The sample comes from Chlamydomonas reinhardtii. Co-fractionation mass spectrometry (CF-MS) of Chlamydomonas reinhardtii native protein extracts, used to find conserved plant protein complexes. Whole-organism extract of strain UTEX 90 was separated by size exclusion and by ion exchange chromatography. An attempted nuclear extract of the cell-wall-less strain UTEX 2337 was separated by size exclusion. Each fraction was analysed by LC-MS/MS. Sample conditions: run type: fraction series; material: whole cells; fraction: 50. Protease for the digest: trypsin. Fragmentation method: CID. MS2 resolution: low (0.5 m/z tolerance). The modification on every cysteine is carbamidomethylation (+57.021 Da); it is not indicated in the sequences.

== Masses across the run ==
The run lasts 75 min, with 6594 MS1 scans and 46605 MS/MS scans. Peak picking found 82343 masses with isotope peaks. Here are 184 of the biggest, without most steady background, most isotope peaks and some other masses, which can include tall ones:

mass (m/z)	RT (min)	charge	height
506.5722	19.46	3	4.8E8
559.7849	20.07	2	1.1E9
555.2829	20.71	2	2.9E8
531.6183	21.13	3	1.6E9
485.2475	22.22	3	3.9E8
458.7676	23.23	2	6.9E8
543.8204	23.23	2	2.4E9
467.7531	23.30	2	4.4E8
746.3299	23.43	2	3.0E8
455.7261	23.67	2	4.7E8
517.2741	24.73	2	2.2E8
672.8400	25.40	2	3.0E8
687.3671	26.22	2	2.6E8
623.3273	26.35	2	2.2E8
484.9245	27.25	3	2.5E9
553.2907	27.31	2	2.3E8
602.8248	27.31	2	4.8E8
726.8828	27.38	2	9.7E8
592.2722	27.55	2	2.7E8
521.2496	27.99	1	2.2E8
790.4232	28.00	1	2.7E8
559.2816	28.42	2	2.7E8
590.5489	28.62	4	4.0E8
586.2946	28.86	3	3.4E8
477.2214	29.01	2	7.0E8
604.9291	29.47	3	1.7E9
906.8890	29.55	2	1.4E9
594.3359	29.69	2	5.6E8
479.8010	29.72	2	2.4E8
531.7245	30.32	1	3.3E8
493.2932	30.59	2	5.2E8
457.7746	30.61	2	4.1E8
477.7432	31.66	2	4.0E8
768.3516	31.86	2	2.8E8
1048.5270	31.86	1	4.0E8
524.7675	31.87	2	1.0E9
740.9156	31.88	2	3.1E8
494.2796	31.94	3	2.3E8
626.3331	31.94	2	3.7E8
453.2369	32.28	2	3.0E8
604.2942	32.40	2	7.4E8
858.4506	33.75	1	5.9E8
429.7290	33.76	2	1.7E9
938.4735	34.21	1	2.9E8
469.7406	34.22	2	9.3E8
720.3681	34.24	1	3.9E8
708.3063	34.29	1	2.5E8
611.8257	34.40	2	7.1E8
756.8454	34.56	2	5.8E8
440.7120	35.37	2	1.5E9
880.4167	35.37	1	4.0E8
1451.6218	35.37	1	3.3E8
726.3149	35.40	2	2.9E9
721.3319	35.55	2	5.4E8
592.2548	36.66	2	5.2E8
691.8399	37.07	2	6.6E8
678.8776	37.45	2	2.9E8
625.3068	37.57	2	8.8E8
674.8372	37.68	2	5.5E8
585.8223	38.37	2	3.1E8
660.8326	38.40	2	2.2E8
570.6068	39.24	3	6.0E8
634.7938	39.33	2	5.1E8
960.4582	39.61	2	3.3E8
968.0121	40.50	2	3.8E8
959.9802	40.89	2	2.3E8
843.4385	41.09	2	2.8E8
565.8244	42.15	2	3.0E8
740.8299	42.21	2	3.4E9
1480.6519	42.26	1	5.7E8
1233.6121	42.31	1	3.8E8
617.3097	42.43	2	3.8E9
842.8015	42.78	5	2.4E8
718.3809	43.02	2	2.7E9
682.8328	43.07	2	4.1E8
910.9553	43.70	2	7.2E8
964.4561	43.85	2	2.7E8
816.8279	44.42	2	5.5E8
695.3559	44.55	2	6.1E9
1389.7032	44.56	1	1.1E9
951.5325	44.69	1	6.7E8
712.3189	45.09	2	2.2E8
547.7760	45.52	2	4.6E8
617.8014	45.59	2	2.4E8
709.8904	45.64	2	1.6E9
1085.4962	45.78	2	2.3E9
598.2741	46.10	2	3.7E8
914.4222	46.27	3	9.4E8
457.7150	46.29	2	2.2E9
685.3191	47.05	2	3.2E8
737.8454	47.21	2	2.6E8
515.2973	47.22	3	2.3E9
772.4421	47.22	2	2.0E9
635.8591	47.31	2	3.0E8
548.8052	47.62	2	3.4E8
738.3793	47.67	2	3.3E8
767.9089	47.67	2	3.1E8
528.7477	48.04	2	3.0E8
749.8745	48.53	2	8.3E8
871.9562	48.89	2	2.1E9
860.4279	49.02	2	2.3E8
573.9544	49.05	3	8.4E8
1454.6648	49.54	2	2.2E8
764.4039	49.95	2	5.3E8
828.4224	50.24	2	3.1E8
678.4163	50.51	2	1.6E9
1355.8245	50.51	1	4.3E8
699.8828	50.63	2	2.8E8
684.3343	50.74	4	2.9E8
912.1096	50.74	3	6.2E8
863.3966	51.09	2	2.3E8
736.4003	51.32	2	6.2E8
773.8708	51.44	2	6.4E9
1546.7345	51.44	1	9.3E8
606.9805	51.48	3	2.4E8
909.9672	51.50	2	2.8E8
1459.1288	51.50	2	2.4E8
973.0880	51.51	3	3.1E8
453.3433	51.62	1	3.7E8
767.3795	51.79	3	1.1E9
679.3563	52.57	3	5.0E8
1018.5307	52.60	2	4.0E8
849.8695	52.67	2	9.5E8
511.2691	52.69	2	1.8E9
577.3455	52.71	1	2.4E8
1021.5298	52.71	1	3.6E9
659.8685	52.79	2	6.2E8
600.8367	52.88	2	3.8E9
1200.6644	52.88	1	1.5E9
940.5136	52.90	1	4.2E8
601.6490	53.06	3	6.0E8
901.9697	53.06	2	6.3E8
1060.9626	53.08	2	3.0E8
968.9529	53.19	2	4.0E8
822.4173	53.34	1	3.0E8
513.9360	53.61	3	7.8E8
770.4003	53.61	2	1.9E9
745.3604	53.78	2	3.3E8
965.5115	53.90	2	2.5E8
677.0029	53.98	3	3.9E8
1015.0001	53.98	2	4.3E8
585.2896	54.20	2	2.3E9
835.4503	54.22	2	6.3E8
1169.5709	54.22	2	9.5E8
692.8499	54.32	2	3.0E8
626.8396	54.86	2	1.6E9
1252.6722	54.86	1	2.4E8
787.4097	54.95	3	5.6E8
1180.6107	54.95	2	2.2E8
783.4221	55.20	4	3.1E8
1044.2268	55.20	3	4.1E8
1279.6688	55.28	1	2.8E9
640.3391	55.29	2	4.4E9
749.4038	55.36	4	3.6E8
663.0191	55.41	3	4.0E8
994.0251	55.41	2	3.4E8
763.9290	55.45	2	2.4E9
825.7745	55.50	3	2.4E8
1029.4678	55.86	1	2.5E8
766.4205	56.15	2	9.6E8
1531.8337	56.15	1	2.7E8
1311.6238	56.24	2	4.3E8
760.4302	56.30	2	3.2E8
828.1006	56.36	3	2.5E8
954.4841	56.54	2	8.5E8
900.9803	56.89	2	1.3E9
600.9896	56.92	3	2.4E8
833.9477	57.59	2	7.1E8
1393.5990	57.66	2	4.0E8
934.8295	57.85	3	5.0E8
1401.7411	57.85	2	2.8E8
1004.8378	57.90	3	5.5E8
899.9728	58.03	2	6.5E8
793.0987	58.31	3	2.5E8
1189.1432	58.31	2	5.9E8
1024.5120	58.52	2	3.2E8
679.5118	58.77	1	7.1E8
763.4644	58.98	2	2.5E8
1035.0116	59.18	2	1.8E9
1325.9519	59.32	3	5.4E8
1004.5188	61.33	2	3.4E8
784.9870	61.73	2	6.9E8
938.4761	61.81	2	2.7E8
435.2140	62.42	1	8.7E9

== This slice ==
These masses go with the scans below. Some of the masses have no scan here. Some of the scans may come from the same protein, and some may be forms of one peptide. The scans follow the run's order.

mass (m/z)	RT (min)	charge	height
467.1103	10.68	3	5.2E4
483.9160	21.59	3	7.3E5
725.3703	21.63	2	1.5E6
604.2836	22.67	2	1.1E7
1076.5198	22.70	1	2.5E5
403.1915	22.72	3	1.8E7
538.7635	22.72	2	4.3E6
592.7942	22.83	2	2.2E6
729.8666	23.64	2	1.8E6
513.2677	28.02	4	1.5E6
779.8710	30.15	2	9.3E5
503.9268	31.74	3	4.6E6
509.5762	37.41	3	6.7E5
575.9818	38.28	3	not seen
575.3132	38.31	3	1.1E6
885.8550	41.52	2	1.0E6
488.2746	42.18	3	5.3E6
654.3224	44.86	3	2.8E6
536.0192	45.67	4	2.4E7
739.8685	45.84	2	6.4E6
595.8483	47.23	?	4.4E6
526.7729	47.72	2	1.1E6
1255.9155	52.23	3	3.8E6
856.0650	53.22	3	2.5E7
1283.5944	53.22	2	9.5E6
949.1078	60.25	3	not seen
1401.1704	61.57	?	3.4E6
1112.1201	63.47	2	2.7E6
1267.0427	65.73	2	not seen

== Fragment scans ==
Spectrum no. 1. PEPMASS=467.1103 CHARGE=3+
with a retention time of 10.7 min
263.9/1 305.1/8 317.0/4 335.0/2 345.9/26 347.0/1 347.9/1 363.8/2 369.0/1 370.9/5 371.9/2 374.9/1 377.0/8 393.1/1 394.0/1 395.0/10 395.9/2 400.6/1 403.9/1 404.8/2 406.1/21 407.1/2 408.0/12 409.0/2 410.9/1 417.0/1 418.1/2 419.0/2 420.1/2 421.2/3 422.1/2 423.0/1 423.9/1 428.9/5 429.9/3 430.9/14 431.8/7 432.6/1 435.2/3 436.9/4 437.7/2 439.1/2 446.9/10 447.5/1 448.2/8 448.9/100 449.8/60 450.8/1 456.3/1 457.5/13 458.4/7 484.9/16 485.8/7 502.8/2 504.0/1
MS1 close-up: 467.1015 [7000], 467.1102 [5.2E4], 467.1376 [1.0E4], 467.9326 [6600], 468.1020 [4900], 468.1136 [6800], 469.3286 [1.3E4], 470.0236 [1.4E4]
Labelled peaks: no assignments
Putative peptide: unknown

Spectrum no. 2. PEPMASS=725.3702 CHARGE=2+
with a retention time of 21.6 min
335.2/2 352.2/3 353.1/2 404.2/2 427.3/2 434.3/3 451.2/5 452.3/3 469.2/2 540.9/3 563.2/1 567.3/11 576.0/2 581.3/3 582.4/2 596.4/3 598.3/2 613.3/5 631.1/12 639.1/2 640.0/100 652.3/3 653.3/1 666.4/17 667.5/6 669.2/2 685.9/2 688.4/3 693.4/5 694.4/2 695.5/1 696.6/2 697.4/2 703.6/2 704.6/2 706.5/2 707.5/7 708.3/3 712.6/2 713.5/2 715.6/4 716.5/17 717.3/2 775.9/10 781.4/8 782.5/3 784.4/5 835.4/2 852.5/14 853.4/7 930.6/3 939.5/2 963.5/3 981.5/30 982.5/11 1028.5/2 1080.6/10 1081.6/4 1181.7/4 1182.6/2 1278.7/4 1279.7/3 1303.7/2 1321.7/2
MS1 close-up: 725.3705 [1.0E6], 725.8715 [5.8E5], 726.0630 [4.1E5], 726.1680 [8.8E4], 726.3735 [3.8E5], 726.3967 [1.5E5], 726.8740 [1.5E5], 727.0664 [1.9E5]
Labelled peaks: 404.2 (y3); 567.3 (y4); 666.4 (y5); 781.4 (y6); 852.5 (y7); 981.5 (y8); 1080.6 (y9); 540.9 (y9^2+); 1181.7 (y10); 1278.7 (y11); 640.0 (y11^2+); 598.3 (b6); 784.4 (b8); 963.5 (y8-18); 631.1 (y11-18^2+); 352.2 (b4-18); 451.2 (b5-18); 581.3 (b6-17); 652.3 (b7-17); 716.5 (p-18^2+); 653.3 (b7-17 iso1); 667.5 (y5 iso1); 782.5 (y6 iso1); 853.4 (y7 iso1); 982.5 (y8 iso1); 1081.6 (y9 iso1); 1182.6 (y10 iso1); 1279.7 (y11 iso1)
Putative peptide: GNPTVEADVYTRK (confident, 99%)
Source protein: phosphopyruvate hydratase (CHLRE_12g513200v5, A8JH98)

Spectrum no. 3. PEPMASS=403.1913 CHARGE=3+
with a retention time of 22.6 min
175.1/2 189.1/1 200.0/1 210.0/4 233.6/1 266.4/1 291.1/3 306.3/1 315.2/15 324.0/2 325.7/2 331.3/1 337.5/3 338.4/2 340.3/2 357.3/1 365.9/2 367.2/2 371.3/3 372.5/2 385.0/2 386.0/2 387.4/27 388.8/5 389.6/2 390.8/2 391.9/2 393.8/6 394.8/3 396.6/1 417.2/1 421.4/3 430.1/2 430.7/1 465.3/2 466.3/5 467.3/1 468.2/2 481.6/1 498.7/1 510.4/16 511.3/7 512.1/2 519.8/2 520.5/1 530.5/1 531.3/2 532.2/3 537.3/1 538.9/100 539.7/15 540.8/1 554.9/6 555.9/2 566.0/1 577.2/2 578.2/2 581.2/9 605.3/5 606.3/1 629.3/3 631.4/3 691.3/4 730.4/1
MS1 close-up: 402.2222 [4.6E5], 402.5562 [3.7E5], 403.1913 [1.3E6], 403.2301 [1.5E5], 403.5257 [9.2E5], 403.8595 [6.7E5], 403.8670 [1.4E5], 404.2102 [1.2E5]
Labelled peaks: 468.2 (y4); 631.4 (y5); 365.9 (y6^2+); 510.4 (y8^2+); 538.9 (y9^2+); 531.3 (b9^2+)
Putative peptide: MGCEVYHALK (confident, 99%)
Source protein: phosphopyruvate hydratase (CHLRE_12g513200v5, A8JH98)

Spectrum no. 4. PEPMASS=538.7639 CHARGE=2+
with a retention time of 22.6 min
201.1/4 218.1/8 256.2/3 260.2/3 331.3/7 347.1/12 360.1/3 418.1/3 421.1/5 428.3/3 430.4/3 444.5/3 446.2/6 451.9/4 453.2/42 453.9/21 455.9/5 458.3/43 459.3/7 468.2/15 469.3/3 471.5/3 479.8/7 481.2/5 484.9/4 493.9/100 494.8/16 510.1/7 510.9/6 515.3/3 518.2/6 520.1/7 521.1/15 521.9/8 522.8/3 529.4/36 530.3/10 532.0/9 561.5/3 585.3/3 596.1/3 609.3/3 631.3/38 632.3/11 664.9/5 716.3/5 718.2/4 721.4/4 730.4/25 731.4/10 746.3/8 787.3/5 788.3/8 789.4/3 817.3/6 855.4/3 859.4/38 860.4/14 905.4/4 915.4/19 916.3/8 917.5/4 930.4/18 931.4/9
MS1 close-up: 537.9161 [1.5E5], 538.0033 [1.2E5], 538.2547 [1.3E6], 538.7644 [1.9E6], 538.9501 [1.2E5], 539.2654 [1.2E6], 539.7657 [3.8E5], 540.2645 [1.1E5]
Labelled peaks: 260.2 (y2); 331.3 (y3); 468.2 (y4); 631.3 (y5); 730.4 (y6); 859.4 (y7); 218.1 (b2); 347.1 (b3); 446.2 (b4); 609.3 (b5); 746.3 (b6); 817.3 (b7); 930.4 (b8); 718.2 (a6); 529.4 (p-18^2+); 469.3 (y4 iso1); 632.3 (y5 iso1); 731.4 (y6 iso1); 860.4 (y7 iso1); 931.4 (b8 iso1)
Putative peptide: GCEVYHALK (confident, 99%)
Source protein: phosphopyruvate hydratase (CHLRE_12g513200v5, A8JH98)

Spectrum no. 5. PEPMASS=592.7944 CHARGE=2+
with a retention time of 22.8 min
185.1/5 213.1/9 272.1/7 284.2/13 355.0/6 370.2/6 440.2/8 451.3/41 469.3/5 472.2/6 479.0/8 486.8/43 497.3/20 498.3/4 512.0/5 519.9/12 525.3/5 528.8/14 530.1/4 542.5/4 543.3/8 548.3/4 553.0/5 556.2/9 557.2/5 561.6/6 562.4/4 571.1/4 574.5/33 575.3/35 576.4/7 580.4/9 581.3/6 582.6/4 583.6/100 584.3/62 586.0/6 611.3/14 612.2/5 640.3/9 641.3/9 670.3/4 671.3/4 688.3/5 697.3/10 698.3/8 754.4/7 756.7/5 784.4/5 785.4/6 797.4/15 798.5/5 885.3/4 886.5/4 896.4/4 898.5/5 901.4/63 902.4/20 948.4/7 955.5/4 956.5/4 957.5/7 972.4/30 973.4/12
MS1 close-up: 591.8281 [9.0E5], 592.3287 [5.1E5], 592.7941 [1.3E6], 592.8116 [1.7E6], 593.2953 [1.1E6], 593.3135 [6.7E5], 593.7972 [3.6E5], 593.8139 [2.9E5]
Labelled peaks: 272.1 (y2); 440.2 (y4); 497.3 (y5); 611.3 (y6); 797.4 (y7); 898.5 (y8); 955.5 (y9); 528.8 (y10^2+); 688.3 (b7); 519.9 (y10-18^2+); 370.2 (b5-18); 556.2 (b6-18); 670.3 (b7-18); 896.4 (b10-17); 583.6 (p-18^2+); 498.3 (y5 iso1); 612.2 (y6 iso1); 798.5 (y7 iso1)
Putative peptide: AGTGTWNGPAPR (confident, 99%)
Source protein: NADP-dependent oxidoreductase domain-containing protein (CHLRE_10g432900v5, A0A2K3D9Z5)

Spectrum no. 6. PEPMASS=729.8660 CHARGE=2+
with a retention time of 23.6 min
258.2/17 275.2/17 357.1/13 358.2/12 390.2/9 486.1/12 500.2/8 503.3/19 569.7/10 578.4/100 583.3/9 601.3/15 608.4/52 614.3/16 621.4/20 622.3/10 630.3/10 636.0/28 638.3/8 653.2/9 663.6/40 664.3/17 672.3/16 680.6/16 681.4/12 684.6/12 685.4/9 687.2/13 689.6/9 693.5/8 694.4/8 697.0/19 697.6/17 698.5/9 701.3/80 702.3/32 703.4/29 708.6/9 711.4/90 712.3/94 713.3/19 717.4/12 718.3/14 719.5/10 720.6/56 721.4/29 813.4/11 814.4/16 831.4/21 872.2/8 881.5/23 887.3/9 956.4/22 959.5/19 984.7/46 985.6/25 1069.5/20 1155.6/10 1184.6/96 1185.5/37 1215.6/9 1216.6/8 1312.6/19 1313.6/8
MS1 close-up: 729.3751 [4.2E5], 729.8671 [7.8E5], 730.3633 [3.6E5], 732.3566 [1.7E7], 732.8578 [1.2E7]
Labelled peaks: 275.2 (y2); 390.2 (y3); 503.3 (y4); 703.4 (y6); 831.4 (y7); 959.5 (y8); 1155.6 (y10); 578.4 (y10^2+); 636.0 (y11^2+); 701.3 (y12^2+); 500.2 (b5); 956.4 (b9); 1069.5 (b10); 1184.6 (b11); 1312.6 (b12); 258.2 (y2-17); 614.3 (y5-18); 813.4 (y7-18); 814.4 (y7-17); 720.6 (p-18^2+); 1185.5 (b11 iso1); 1313.6 (b12 iso1)
Putative peptide: GMDPVKQAEIDQK (confident, 99%)
Source protein: phosphopyruvate hydratase (CHLRE_12g513200v5, A8JH98)

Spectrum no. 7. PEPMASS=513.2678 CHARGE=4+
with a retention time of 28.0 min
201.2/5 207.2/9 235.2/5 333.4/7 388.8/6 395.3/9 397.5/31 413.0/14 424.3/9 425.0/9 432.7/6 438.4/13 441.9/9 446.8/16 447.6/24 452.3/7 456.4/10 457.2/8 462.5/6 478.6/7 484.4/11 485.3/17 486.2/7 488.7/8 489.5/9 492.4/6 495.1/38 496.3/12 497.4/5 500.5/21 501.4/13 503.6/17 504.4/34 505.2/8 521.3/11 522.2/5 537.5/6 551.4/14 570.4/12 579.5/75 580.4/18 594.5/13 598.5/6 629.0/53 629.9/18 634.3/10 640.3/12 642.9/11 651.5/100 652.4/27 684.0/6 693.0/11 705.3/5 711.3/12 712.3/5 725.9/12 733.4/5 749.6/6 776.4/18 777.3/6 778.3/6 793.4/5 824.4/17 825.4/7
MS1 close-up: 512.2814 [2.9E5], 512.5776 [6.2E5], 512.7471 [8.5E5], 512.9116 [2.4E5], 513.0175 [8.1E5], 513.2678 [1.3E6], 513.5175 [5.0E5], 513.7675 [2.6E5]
Labelled peaks: 778.3 (y6); 579.5 (y9^2+); 629.0 (y10^2+); 693.0 (y11^2+); 452.3 (b4); 551.4 (b5); 333.4 (b6^2+); 793.4 (b7); 397.5 (b7^2+); 446.8 (b8^2+); 776.4 (b7-17); 777.3 (b7-17 iso1)
Putative peptide: VRPVVNQVELHPMCSQR picked at isotope +1 (confident, 98%)
Source protein: NADP-dependent oxidoreductase domain-containing protein (CHLRE_10g432900v5, A0A2K3D9Z5)

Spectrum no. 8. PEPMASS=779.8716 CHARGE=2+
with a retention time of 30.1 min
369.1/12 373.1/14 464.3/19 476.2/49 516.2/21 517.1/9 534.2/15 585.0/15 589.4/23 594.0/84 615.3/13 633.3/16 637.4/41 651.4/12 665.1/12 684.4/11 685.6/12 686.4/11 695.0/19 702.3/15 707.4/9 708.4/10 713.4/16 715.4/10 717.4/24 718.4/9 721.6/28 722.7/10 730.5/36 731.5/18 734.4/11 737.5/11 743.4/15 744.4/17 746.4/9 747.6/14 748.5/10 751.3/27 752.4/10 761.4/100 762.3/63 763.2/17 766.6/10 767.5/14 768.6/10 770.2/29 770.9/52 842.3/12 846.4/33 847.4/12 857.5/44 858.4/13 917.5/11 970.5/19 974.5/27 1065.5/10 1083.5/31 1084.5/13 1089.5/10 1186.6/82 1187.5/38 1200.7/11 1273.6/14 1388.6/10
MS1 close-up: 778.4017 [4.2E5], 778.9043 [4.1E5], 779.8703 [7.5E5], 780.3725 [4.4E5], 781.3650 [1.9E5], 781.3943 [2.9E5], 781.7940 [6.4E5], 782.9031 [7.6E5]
Labelled peaks: 476.2 (y4); 589.4 (y5); 717.4 (y6); 846.4 (y7); 917.5 (y8); 974.5 (y9); 1089.5 (y10); 1186.6 (y11); 594.0 (y11^2+); 1273.6 (y12); 637.4 (y12^2+); 1388.6 (y13); 695.0 (y13^2+); 730.5 (y14^2+); 373.1 (b4); 713.4 (b8); 842.3 (b9); 970.5 (b10); 1083.5 (b11); 1065.5 (b11-18); 770.9 (p-18^2+); 718.4 (y6 iso1); 847.4 (y7 iso1); 1084.5 (b11 iso1); 1187.5 (y11 iso1)
Putative peptide: VADSPDGAEQISVDR (confident, 99%)
Source protein: GTPase Der (CHLRE_16g658450v5, A0A2K3CTD6)

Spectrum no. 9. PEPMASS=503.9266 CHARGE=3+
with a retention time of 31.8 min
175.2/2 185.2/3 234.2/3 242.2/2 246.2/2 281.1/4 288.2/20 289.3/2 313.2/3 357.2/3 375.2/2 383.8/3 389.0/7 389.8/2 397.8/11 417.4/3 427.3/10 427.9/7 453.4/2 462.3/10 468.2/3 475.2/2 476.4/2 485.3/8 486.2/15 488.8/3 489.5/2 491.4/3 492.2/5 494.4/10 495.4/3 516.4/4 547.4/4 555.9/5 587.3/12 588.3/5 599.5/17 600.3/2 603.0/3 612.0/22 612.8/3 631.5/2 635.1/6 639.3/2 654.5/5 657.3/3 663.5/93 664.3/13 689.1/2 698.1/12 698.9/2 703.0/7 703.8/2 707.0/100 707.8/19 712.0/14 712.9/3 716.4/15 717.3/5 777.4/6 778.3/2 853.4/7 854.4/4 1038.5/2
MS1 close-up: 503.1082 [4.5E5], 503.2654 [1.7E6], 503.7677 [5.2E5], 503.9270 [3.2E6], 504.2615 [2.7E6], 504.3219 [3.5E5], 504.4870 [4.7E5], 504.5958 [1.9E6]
Labelled peaks: 175.2 (y1); 288.2 (y2); 417.4 (y3); 516.4 (y4); 587.3 (y5); 716.4 (y6); 853.4 (y7); 427.3 (y7^2+); 555.9 (y10^2+); 599.5 (y11^2+); 635.1 (y12^2+); 663.5 (y13^2+); 707.0 (y14^2+); 185.2 (b2); 242.2 (b3); 313.2 (b4); 657.3 (b8); 397.8 (b9^2+); 462.3 (b10^2+); 612.0 (b13^2+); 639.3 (b8-18); 588.3 (y5 iso1); 717.3 (y6 iso1); 854.4 (y7 iso1)
Putative peptide: PSGASTGVHEAVELR (confident, 99%)
Source protein: phosphopyruvate hydratase (CHLRE_12g513200v5, A8JH98)

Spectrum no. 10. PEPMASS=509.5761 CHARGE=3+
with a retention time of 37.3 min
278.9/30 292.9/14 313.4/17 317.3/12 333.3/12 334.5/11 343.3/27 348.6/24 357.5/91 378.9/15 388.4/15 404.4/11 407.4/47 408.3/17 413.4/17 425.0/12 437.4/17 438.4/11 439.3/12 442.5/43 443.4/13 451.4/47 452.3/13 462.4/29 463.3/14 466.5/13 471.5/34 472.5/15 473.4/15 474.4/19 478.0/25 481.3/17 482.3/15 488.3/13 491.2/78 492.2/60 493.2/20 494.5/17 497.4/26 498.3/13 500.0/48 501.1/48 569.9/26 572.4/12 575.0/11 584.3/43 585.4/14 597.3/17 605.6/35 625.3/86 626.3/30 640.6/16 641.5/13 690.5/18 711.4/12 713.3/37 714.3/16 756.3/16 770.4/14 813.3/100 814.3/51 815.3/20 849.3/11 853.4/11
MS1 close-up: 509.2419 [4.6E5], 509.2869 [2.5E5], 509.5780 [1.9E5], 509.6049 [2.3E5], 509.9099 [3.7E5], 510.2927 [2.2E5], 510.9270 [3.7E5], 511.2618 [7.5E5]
Labelled peaks: 333.3 (y2); 462.4 (y3); 625.3 (y4); 756.3 (y5); 378.9 (y5^2+); 813.3 (y6); 407.4 (y6^2+); 471.5 (y7^2+); 584.3 (b5); 292.9 (b5^2+); 713.3 (b6); 357.5 (b6^2+); 770.4 (b7); 451.4 (b8^2+); 597.3 (b10^2+); 690.5 (b11^2+); 626.3 (y4 iso1); 714.3 (b6 iso1); 814.3 (y6 iso1)
Putative peptide: ARENLEGMYEWK picked at isotope +1 (confident, 99%)
Source protein: NADP-dependent oxidoreductase domain-containing protein (CHLRE_10g432900v5, A0A2K3D9Z5)

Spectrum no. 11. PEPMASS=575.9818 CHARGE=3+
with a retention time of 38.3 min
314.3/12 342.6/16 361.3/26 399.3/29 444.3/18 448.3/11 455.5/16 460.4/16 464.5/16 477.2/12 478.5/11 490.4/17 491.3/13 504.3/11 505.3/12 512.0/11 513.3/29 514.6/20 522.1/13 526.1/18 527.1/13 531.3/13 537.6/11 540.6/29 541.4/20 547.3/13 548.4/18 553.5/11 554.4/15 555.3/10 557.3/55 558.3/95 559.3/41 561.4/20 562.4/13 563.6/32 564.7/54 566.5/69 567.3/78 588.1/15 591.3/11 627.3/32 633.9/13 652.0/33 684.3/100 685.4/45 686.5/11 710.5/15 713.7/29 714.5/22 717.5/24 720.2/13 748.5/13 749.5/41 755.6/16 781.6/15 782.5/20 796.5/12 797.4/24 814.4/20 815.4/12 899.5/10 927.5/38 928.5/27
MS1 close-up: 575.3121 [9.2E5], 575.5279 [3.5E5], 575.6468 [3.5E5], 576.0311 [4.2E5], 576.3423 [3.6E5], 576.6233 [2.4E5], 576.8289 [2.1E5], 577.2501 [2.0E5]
Labelled peaks: 513.3 (y4); 627.3 (y6); 684.3 (y7); 399.3 (y8^2+); 505.3 (y10^2+); 633.9 (y12^2+); 755.6 (y14^2+); 814.4 (b7); 927.5 (b8); 464.5 (b8^2+); 797.4 (y8 or b7-17); 685.4 (y7 iso1); 815.4 (b7 iso1); 928.5 (b8 iso1)
Putative peptide: LTDKWAVLIGGGSNHR picked at isotope +2 (confident, 99%)
Source protein: Nicotinate-nucleotide pyrophosphorylase [carboxylating] (CHLRE_02g141200v5, A8J0N3)

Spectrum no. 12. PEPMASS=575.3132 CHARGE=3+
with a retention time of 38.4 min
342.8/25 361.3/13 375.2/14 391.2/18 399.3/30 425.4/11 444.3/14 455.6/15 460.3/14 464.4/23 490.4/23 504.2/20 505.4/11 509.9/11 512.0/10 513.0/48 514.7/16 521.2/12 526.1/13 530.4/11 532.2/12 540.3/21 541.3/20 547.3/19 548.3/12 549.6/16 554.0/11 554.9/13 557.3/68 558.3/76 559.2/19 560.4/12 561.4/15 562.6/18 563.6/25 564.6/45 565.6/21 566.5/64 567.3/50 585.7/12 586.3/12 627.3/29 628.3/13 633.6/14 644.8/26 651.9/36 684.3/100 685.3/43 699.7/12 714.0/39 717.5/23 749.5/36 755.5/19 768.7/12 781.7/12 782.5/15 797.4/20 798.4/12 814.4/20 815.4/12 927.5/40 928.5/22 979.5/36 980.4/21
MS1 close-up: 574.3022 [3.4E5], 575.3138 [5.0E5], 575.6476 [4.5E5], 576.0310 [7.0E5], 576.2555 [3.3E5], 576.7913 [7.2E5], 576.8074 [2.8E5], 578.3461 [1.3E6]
Labelled peaks: 627.3 (y6); 684.3 (y7); 342.8 (y7^2+); 399.3 (y8^2+); 755.5 (y14^2+); 814.4 (b7); 927.5 (b8); 464.4 (b8^2+); 549.6 (b10^2+); 797.4 (y8 or b7-17); 628.3 (y6 iso1); 685.3 (y7 iso1); 815.4 (b7 iso1); 928.5 (b8 iso1)
Putative peptide: LTDKWAVLIGGGSNHR (confident, 99%)
Source protein: Nicotinate-nucleotide pyrophosphorylase [carboxylating] (CHLRE_02g141200v5, A8J0N3)

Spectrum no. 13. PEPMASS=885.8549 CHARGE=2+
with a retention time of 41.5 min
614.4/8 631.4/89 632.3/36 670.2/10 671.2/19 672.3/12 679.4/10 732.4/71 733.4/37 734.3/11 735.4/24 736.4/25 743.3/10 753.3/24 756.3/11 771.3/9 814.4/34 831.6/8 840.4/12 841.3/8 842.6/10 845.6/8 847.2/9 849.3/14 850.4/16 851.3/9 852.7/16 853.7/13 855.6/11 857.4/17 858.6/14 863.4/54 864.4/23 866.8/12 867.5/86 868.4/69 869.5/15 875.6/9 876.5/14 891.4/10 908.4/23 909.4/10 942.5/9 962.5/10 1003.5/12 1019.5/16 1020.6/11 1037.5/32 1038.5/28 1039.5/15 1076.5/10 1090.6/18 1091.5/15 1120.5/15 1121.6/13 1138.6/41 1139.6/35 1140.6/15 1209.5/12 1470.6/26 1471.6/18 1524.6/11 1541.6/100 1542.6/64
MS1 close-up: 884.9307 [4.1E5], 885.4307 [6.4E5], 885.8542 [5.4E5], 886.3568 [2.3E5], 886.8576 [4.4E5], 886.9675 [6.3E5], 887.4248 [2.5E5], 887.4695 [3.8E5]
Labelled peaks: 863.4 (y9); 962.5 (y10); 1076.5 (y11); 908.4 (b8); 1209.5 (b11); 1470.6 (b14); 1541.6 (b15); 891.4 (b8-17); 1524.6 (b15-17); 864.4 (y9 iso1); 909.4 (b8 iso1); 1471.6 (b14 iso1); 1542.6 (b15 iso1)
Putative peptide: YGQDACNVGDEGGFAPN (fairly confident, 90%)
Source protein: phosphopyruvate hydratase (CHLRE_12g513200v5, A8JH98)

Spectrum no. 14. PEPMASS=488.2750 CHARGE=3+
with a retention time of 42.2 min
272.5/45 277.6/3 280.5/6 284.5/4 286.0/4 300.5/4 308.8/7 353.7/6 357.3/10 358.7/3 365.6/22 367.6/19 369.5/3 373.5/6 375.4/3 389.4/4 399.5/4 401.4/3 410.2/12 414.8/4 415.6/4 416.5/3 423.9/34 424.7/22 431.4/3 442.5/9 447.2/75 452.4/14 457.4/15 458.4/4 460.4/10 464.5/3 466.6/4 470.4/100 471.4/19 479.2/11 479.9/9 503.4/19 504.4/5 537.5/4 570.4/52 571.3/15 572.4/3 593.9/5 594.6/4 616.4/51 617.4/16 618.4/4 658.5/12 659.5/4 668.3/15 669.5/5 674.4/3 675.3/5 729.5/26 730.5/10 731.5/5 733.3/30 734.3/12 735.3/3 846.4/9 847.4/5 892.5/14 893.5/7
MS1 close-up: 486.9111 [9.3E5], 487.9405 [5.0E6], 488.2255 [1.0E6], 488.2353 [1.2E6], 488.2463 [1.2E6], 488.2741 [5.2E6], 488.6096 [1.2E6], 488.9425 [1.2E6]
Labelled peaks: 616.4 (y5); 729.5 (y6); 365.6 (y6^2+); 892.5 (y7); 447.2 (y7^2+); 457.4 (b4); 570.4 (b5); 733.3 (b6); 367.6 (b6^2+); 846.4 (b7); 423.9 (b7^2+); 537.5 (b9^2+); 593.9 (b10^2+); 658.5 (b11^2+); 503.4 (y4 or y8^2+); 458.4 (b4 iso1); 571.3 (b5 iso1); 617.4 (y5 iso1); 730.5 (y6 iso1); 734.3 (b6 iso1); 847.4 (b7 iso1); 893.5 (y7 iso1)
Putative peptide: RQDGIYIINLEK picked at isotope +1 (fairly confident, 90%)

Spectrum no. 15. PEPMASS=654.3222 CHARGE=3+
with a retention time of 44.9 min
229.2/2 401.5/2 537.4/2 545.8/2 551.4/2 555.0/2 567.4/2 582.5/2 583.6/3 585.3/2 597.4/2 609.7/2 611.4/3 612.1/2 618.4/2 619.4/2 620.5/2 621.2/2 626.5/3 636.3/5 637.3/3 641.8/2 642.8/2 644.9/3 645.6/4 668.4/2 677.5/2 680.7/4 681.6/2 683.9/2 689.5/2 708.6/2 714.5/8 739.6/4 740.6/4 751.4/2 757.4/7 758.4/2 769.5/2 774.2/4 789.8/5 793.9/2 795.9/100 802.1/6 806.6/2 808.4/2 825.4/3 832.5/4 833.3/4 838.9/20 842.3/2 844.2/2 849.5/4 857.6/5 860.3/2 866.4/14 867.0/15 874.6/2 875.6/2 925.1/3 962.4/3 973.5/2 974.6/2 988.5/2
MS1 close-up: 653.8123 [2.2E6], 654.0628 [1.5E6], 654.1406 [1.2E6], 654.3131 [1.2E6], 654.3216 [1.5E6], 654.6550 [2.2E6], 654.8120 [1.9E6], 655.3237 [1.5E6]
Labelled peaks: 582.5 (y4); 825.4 (y6); 988.5 (y7); 866.4 (y13^2+); 860.3 (b7); 714.5 (b6-17)
Putative peptide: TKEQMLELYNEFCKK (fairly confident, 90%)
Source protein: phosphopyruvate hydratase (CHLRE_12g513200v5, A8JH98)

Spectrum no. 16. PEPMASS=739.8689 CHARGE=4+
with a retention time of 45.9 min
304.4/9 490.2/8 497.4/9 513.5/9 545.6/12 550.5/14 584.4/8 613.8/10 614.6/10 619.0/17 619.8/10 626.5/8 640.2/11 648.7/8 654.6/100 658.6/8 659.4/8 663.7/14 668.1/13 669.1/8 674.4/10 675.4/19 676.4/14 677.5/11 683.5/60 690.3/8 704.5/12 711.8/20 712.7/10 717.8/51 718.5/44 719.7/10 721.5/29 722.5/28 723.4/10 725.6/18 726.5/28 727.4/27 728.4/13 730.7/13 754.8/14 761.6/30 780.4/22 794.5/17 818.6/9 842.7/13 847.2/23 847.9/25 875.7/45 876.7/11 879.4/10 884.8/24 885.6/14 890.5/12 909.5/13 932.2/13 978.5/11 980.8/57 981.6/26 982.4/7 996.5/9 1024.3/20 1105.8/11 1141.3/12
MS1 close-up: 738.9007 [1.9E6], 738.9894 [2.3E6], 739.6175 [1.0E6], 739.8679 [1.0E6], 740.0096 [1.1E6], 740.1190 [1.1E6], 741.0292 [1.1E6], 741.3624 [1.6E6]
Labelled peaks: 304.4 (y2); 754.8 (y13^2+); 818.6 (y14^2+); 847.2 (y15^2+); 875.7 (y16^2+); 932.2 (y17^2+); 980.8 (y18^2+); 1024.3 (y19^2+); 1105.8 (y20^2+); 1141.3 (y21^2+); 909.5 (b8); 996.5 (b9); 978.5 (b9-18); 675.4 (b6 or y11^2+)
Putative peptide: MGVQCVAYSPLGGQSAVKPNELLHDER picked at isotope +1 (fairly confident, 90%); MGVQCVAYSPLGGQSAVKPN(+0.98)ELLHDER (doubtful, 5%)
The extra dalton could be deamidation or an isotope peak.
Source protein: NADP-dependent oxidoreductase domain-containing protein (CHLRE_10g432900v5, A0A2K3D9Z5)

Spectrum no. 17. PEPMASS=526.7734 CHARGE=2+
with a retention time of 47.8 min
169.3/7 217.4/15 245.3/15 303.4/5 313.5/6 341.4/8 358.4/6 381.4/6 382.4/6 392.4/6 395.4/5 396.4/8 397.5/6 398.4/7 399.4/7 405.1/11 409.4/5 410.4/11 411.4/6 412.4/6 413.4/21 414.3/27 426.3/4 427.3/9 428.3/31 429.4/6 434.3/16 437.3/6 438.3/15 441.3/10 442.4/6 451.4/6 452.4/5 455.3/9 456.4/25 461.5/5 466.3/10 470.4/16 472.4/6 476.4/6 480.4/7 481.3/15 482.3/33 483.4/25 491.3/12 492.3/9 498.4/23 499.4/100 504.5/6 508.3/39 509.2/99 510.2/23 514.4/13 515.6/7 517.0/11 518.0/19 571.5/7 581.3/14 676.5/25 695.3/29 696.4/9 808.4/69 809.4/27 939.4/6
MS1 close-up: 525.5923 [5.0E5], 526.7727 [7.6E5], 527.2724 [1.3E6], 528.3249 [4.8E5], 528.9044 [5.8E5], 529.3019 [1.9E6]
Labelled peaks: 434.3 (y3); 581.3 (y4); 695.3 (y5); 808.4 (y6); 939.4 (y7); 470.4 (y7^2+); 358.4 (b3); 472.4 (b4); 455.3 (b4-17); 518.0 (p-18^2+); 696.4 (y5 iso1); 809.4 (y6 iso1)
Putative peptide: IMLNFMQR (confident, 99%)
Source protein: Nicotinate-nucleotide pyrophosphorylase [carboxylating] (CHLRE_02g141200v5, A8J0N3)

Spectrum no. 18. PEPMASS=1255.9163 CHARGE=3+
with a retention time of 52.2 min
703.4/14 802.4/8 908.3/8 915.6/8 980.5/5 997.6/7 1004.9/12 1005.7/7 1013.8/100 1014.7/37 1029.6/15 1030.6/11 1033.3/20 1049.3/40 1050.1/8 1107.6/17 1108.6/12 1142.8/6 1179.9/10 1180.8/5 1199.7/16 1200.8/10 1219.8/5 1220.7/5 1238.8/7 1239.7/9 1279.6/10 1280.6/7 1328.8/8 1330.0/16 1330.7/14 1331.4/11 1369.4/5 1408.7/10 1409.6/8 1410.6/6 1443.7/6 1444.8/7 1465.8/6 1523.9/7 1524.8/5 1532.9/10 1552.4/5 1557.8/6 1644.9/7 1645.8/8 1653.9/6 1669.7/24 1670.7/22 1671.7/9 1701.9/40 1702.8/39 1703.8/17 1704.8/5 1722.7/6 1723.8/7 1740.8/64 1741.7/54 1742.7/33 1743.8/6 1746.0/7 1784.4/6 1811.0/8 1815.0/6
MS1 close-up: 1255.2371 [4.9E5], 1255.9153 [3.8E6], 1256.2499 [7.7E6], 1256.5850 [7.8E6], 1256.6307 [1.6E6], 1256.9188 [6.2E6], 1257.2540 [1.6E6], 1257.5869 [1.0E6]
Labelled peaks: 703.4 (y6); 802.4 (y7); 915.6 (y8); 1029.6 (y9); 1142.8 (y10); 1199.7 (y11); 1328.8 (y12); 1443.7 (y13); 1557.8 (y14); 1644.9 (y15); 1701.9 (y16); 1815.0 (y17); 908.3 (y17^2+); 1013.8 (y19^2+); 1049.3 (y20^2+); 1179.9 (y23^2+); 1330.0 (y26^2+); 1552.4 (y30^2+); 1107.6 (b10); 1279.6 (b12); 1408.7 (b13); 1465.8 (b14); 1669.7 (b16); 1740.8 (b17); 1033.3 (b20^2+); 1219.8 (b24^2+); 1369.4 (b27^2+); 1653.9 (b32^2+); 1746.0 (b34^2+); 1722.7 (b17-18); 1723.8 (b17-17); 980.5 (a9); 1030.6 (y9 iso1); 1108.6 (b10 iso1); 1200.8 (y11 iso1); 1280.6 (b12 iso1); 1409.6 (b13 iso1); 1670.7 (b16 iso1); 1702.8 (y16 iso1); 1741.7 (b17 iso1)
Putative peptide: AKYGQDACNVGDEGGFAPNIGSNDEGLNLVNEAIEK (confident, 99%)
Source protein: phosphopyruvate hydratase (CHLRE_12g513200v5, A8JH98)

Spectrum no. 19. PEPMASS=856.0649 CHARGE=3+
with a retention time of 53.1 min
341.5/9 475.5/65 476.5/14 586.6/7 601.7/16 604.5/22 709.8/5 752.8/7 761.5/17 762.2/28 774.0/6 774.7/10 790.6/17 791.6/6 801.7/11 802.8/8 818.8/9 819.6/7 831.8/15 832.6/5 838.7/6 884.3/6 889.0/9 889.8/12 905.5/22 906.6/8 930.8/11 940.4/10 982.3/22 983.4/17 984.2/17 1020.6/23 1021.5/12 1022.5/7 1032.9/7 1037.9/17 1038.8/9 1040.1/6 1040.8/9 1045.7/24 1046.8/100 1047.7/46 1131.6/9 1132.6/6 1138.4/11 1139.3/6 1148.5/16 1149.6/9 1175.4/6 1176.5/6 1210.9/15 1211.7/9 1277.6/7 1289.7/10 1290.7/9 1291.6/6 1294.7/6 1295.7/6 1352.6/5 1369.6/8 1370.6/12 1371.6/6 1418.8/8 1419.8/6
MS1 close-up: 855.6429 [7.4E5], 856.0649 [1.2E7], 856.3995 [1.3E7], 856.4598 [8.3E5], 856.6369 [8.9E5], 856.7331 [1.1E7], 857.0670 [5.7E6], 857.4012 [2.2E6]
Labelled peaks: 475.5 (y4); 604.5 (y5); 790.6 (y6); 905.5 (y7); 1020.6 (y8); 1148.5 (y9); 1277.6 (y10); 761.5 (y12^2+); 1040.1 (y17^2+); 1138.4 (y19^2+); 601.7 (b5); 801.7 (b7); 930.8 (b8); 1045.7 (b9); 1289.7 (b11); 774.0 (b13^2+); 831.8 (b14^2+); 889.0 (b15^2+); 982.3 (b16^2+); 1046.8 (b17^2+); 1175.4 (b19^2+); 1131.6 (y9-17); 1037.9 (b17-18^2+); 1210.9 (b20^2+ or y20-18^2+); 476.5 (y4 iso1); 791.6 (y6 iso1); 906.6 (y7 iso1); 1021.5 (y8 iso1); 1132.6 (y9-17 iso1); 1149.6 (y9 iso1); 1290.7 (b11 iso1)
Putative peptide: KYPVISIEDPFEQDDWEPCAK (confident, 99%)
Source protein: phosphopyruvate hydratase (CHLRE_12g513200v5, A8JH98)

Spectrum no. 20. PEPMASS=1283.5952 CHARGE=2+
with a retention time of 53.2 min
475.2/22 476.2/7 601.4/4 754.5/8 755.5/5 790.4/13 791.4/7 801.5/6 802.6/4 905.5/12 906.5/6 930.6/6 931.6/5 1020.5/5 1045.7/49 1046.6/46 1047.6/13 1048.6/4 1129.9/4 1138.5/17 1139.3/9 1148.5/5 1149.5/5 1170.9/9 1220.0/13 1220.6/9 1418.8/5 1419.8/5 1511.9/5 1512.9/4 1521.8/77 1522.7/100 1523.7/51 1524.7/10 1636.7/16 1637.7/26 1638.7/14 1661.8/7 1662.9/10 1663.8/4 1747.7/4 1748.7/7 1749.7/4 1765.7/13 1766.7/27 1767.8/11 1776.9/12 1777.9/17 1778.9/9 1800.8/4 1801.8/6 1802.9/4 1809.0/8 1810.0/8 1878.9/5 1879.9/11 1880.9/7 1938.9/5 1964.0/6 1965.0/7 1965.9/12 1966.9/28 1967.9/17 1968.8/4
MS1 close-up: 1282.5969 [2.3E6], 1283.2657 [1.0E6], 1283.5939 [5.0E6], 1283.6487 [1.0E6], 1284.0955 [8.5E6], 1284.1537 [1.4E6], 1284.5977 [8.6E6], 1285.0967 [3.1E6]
Same neutral mass as scan 19, at another charge and at about the same time. The peaks in common include that scan's b7, b8, b9, y4, y6, y7, y8 and y9.
Labelled peaks: 475.2 (y4); 790.4 (y6); 905.5 (y7); 1020.5 (y8); 1148.5 (y9); 1521.8 (y12); 1636.7 (y13); 1765.7 (y14); 1878.9 (y15); 1965.9 (y16); 1220.0 (y20^2+); 601.4 (b5); 801.5 (b7); 930.6 (b8); 1045.7 (b9); 1418.8 (b12); 1661.8 (b14); 1776.9 (b15); 1747.7 (y14-18); 1748.7 (y14-17); 476.2 (y4 iso1); 791.4 (y6 iso1); 906.5 (y7 iso1); 1419.8 (b12 iso1); 1749.7 (y14-17 iso1)
Putative peptide: KYPVISIEDPFEQDDWEPCAK (confident, 99%)
Source protein: phosphopyruvate hydratase (CHLRE_12g513200v5, A8JH98)

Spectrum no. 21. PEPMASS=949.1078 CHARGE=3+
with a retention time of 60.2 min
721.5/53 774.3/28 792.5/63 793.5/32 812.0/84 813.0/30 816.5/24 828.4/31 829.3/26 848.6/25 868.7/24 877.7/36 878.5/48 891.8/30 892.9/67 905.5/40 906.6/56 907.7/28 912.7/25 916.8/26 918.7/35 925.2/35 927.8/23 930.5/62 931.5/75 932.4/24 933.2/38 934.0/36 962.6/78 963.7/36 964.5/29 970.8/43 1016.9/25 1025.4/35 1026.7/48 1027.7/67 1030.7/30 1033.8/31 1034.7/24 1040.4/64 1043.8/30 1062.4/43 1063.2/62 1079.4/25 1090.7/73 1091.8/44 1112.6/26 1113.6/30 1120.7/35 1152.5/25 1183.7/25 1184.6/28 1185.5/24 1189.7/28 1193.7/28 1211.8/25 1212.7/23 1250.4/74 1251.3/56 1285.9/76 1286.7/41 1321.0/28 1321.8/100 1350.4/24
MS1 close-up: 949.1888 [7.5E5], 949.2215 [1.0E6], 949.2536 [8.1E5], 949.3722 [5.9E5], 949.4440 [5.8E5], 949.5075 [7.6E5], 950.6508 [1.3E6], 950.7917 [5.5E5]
Labelled peaks: 721.5 (y7); 792.5 (y8); 905.5 (y9); 962.6 (y10); 1033.8 (y11); 1090.7 (y12); 1189.7 (y13); 774.3 (y16^2+); 828.4 (b13^2+); 906.6 (b15^2+); 970.8 (b17^2+); 1193.7 (b21^2+); 1250.4 (b22^2+); 1285.9 (b23^2+); 1184.6 (b21-18^2+ or b9); 793.5 (y8 iso1); 963.7 (y10 iso1); 1034.7 (y11 iso1); 1091.8 (y12 iso1)
Putative peptide: HFDCAWFYGNEEVVGAGLADFLAAGK picked at isotope +1 (confident, 98%)
Source protein: NADP-dependent oxidoreductase domain-containing protein (CHLRE_10g432900v5, A0A2K3D9Z5)

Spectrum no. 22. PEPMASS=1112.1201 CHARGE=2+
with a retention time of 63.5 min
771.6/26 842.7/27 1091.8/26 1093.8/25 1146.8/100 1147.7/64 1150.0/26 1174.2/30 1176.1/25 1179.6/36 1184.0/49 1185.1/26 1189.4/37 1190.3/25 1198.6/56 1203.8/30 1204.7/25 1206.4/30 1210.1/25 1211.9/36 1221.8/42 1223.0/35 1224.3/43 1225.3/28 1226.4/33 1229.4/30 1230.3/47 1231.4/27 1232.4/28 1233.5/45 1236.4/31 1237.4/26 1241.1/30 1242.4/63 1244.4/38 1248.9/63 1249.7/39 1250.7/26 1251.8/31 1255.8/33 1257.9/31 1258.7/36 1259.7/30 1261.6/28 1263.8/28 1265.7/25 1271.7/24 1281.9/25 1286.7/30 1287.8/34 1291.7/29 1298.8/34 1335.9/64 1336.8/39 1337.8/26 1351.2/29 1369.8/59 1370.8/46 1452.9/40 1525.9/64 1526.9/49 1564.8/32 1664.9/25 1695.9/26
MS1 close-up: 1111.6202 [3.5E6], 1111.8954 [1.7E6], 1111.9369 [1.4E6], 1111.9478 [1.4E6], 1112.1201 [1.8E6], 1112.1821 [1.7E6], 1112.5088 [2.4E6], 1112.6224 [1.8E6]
Labelled peaks: 771.6 (y7); 842.7 (y8); 1184.0 (y11); 1298.8 (y12); 1369.8 (y13); 1525.9 (y15); 1695.9 (y17); 1564.8 (b17); 1185.1 (y11 iso1); 1370.8 (y13 iso1); 1526.9 (y15 iso1)
Putative peptide: ADGVLAGLGVADEVLAIVDPTVK picked at isotope +1 (leaning, 80%)
Source protein: Nicotinate-nucleotide pyrophosphorylase [carboxylating] (CHLRE_02g141200v5, A8J0N3), if the peptide is right

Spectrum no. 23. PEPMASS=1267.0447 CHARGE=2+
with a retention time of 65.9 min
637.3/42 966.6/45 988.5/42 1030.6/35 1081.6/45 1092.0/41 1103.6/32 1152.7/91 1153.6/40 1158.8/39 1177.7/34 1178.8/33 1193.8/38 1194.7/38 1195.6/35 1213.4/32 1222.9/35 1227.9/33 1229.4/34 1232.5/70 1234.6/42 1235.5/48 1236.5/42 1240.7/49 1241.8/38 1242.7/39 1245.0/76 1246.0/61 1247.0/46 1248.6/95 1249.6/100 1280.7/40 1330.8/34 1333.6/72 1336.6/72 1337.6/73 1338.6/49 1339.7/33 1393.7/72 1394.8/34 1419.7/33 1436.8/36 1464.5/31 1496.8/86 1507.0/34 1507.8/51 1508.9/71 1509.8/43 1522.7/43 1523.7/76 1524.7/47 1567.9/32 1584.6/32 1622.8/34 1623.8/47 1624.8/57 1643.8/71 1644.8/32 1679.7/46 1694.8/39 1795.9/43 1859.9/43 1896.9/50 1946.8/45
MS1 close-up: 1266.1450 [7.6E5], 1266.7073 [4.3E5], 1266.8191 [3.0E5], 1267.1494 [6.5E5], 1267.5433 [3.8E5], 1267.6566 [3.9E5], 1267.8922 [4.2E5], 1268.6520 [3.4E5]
Labelled peaks: 637.3 (y5); 988.5 (y8); 1103.6 (y9); 1232.5 (y10); 1333.6 (y11); 1496.8 (y12); 1643.8 (y13); 1859.9 (y15); 1946.8 (y16); 1896.9 (b17); 1644.8 (y13 iso1)
Putative peptide: IGMDVASSEFYTEDGMYDLDFK (fairly confident, 90%)
Source protein: phosphopyruvate hydratase (CHLRE_12g513200v5, A8JH98)

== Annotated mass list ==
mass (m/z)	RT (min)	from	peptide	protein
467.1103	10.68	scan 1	unlabelled	-
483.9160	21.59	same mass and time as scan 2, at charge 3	GNPTVEADVYTRK	phosphopyruvate hydratase (A8JH98)
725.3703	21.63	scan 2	GNPTVEADVYTRK	phosphopyruvate hydratase (A8JH98)
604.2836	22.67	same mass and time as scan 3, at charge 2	MGCEVYHALK	phosphopyruvate hydratase (A8JH98)
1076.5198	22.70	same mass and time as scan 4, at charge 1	GCEVYHALK	phosphopyruvate hydratase (A8JH98)
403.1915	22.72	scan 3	MGCEVYHALK	phosphopyruvate hydratase (A8JH98)
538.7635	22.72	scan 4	GCEVYHALK	phosphopyruvate hydratase (A8JH98)
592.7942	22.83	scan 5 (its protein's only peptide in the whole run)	AGTGTWNGPAPR	NADP-dependent oxidoreductase domain-containing protein (A0A2K3D9Z5) (rests on one peptide)
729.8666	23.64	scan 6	GMDPVKQAEIDQK	phosphopyruvate hydratase (A8JH98)
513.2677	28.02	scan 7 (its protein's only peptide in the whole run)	VRPVVNQVELHPMCSQR picked at isotope +1	NADP-dependent oxidoreductase domain-containing protein (A0A2K3D9Z5) (rests on one peptide)
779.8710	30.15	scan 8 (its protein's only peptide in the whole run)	VADSPDGAEQISVDR	GTPase Der (A0A2K3CTD6) (rests on one peptide)
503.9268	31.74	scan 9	PSGASTGVHEAVELR	phosphopyruvate hydratase (A8JH98)
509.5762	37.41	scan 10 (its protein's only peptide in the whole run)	ARENLEGMYEWK picked at isotope +1	NADP-dependent oxidoreductase domain-containing protein (A0A2K3D9Z5) (rests on one peptide)
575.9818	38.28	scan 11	LTDKWAVLIGGGSNHR picked at isotope +2	Nicotinate-nucleotide pyrophosphorylase [carboxylating] (A8J0N3)
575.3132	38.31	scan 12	LTDKWAVLIGGGSNHR	Nicotinate-nucleotide pyrophosphorylase [carboxylating] (A8J0N3)
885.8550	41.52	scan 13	YGQDACNVGDEGGFAPN	phosphopyruvate hydratase (A8JH98)
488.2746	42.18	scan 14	RQDGIYIINLEK picked at isotope +1	-
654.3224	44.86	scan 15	TKEQMLELYNEFCKK	phosphopyruvate hydratase (A8JH98)
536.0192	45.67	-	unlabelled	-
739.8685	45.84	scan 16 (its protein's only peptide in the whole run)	MGVQCVAYSPLGGQSAVKPNELLHDER picked at isotope +1	NADP-dependent oxidoreductase domain-containing protein (A0A2K3D9Z5) (rests on one peptide)
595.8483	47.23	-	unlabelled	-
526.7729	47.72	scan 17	IMLNFMQR	Nicotinate-nucleotide pyrophosphorylase [carboxylating] (A8J0N3)
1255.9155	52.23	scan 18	AKYGQDACNVGDEGGFAPNIGSNDEGLNLVNEAIEK	phosphopyruvate hydratase (A8JH98)
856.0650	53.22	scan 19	KYPVISIEDPFEQDDWEPCAK	phosphopyruvate hydratase (A8JH98)
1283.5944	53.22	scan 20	KYPVISIEDPFEQDDWEPCAK	phosphopyruvate hydratase (A8JH98)
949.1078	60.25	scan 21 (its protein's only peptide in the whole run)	HFDCAWFYGNEEVVGAGLADFLAAGK picked at isotope +1	NADP-dependent oxidoreductase domain-containing protein (A0A2K3D9Z5) (rests on one peptide)
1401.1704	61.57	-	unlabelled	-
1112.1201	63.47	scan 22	ADGVLAGLGVADEVLAIVDPTVK picked at isotope +1 (uncertain)	Nicotinate-nucleotide pyrophosphorylase [carboxylating] (A8J0N3), if the peptide is right
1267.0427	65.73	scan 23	IGMDVASSEFYTEDGMYDLDFK	phosphopyruvate hydratase (A8JH98)

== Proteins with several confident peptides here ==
- Scans 2, 3, 4, 6, 9, 13, 15, 18, 19, 20 and 23: 10 peptides of phosphopyruvate hydratase (CHLRE_12g513200v5, A8JH98). These scans cover residues 60-72, 80-94, 123-135, 226-235, 240-275, 284-305 and 316-350 of its 477 residues.
- Scans 5, 7, 10, 16 and 21: 5 peptides of NADP-dependent oxidoreductase domain-containing protein (CHLRE_10g432900v5, A0A2K3D9Z5). These scans cover residues 75-86, 142-167, 269-285, 294-320 and 357-368 of its 411 residues.
- Scans 11, 12 and 17: 2 peptides of Nicotinate-nucleotide pyrophosphorylase [carboxylating] (CHLRE_02g141200v5, A8J0N3). These scans cover residues 112-119 and 153-168 of its 320 residues. Scan 22 may belong here too.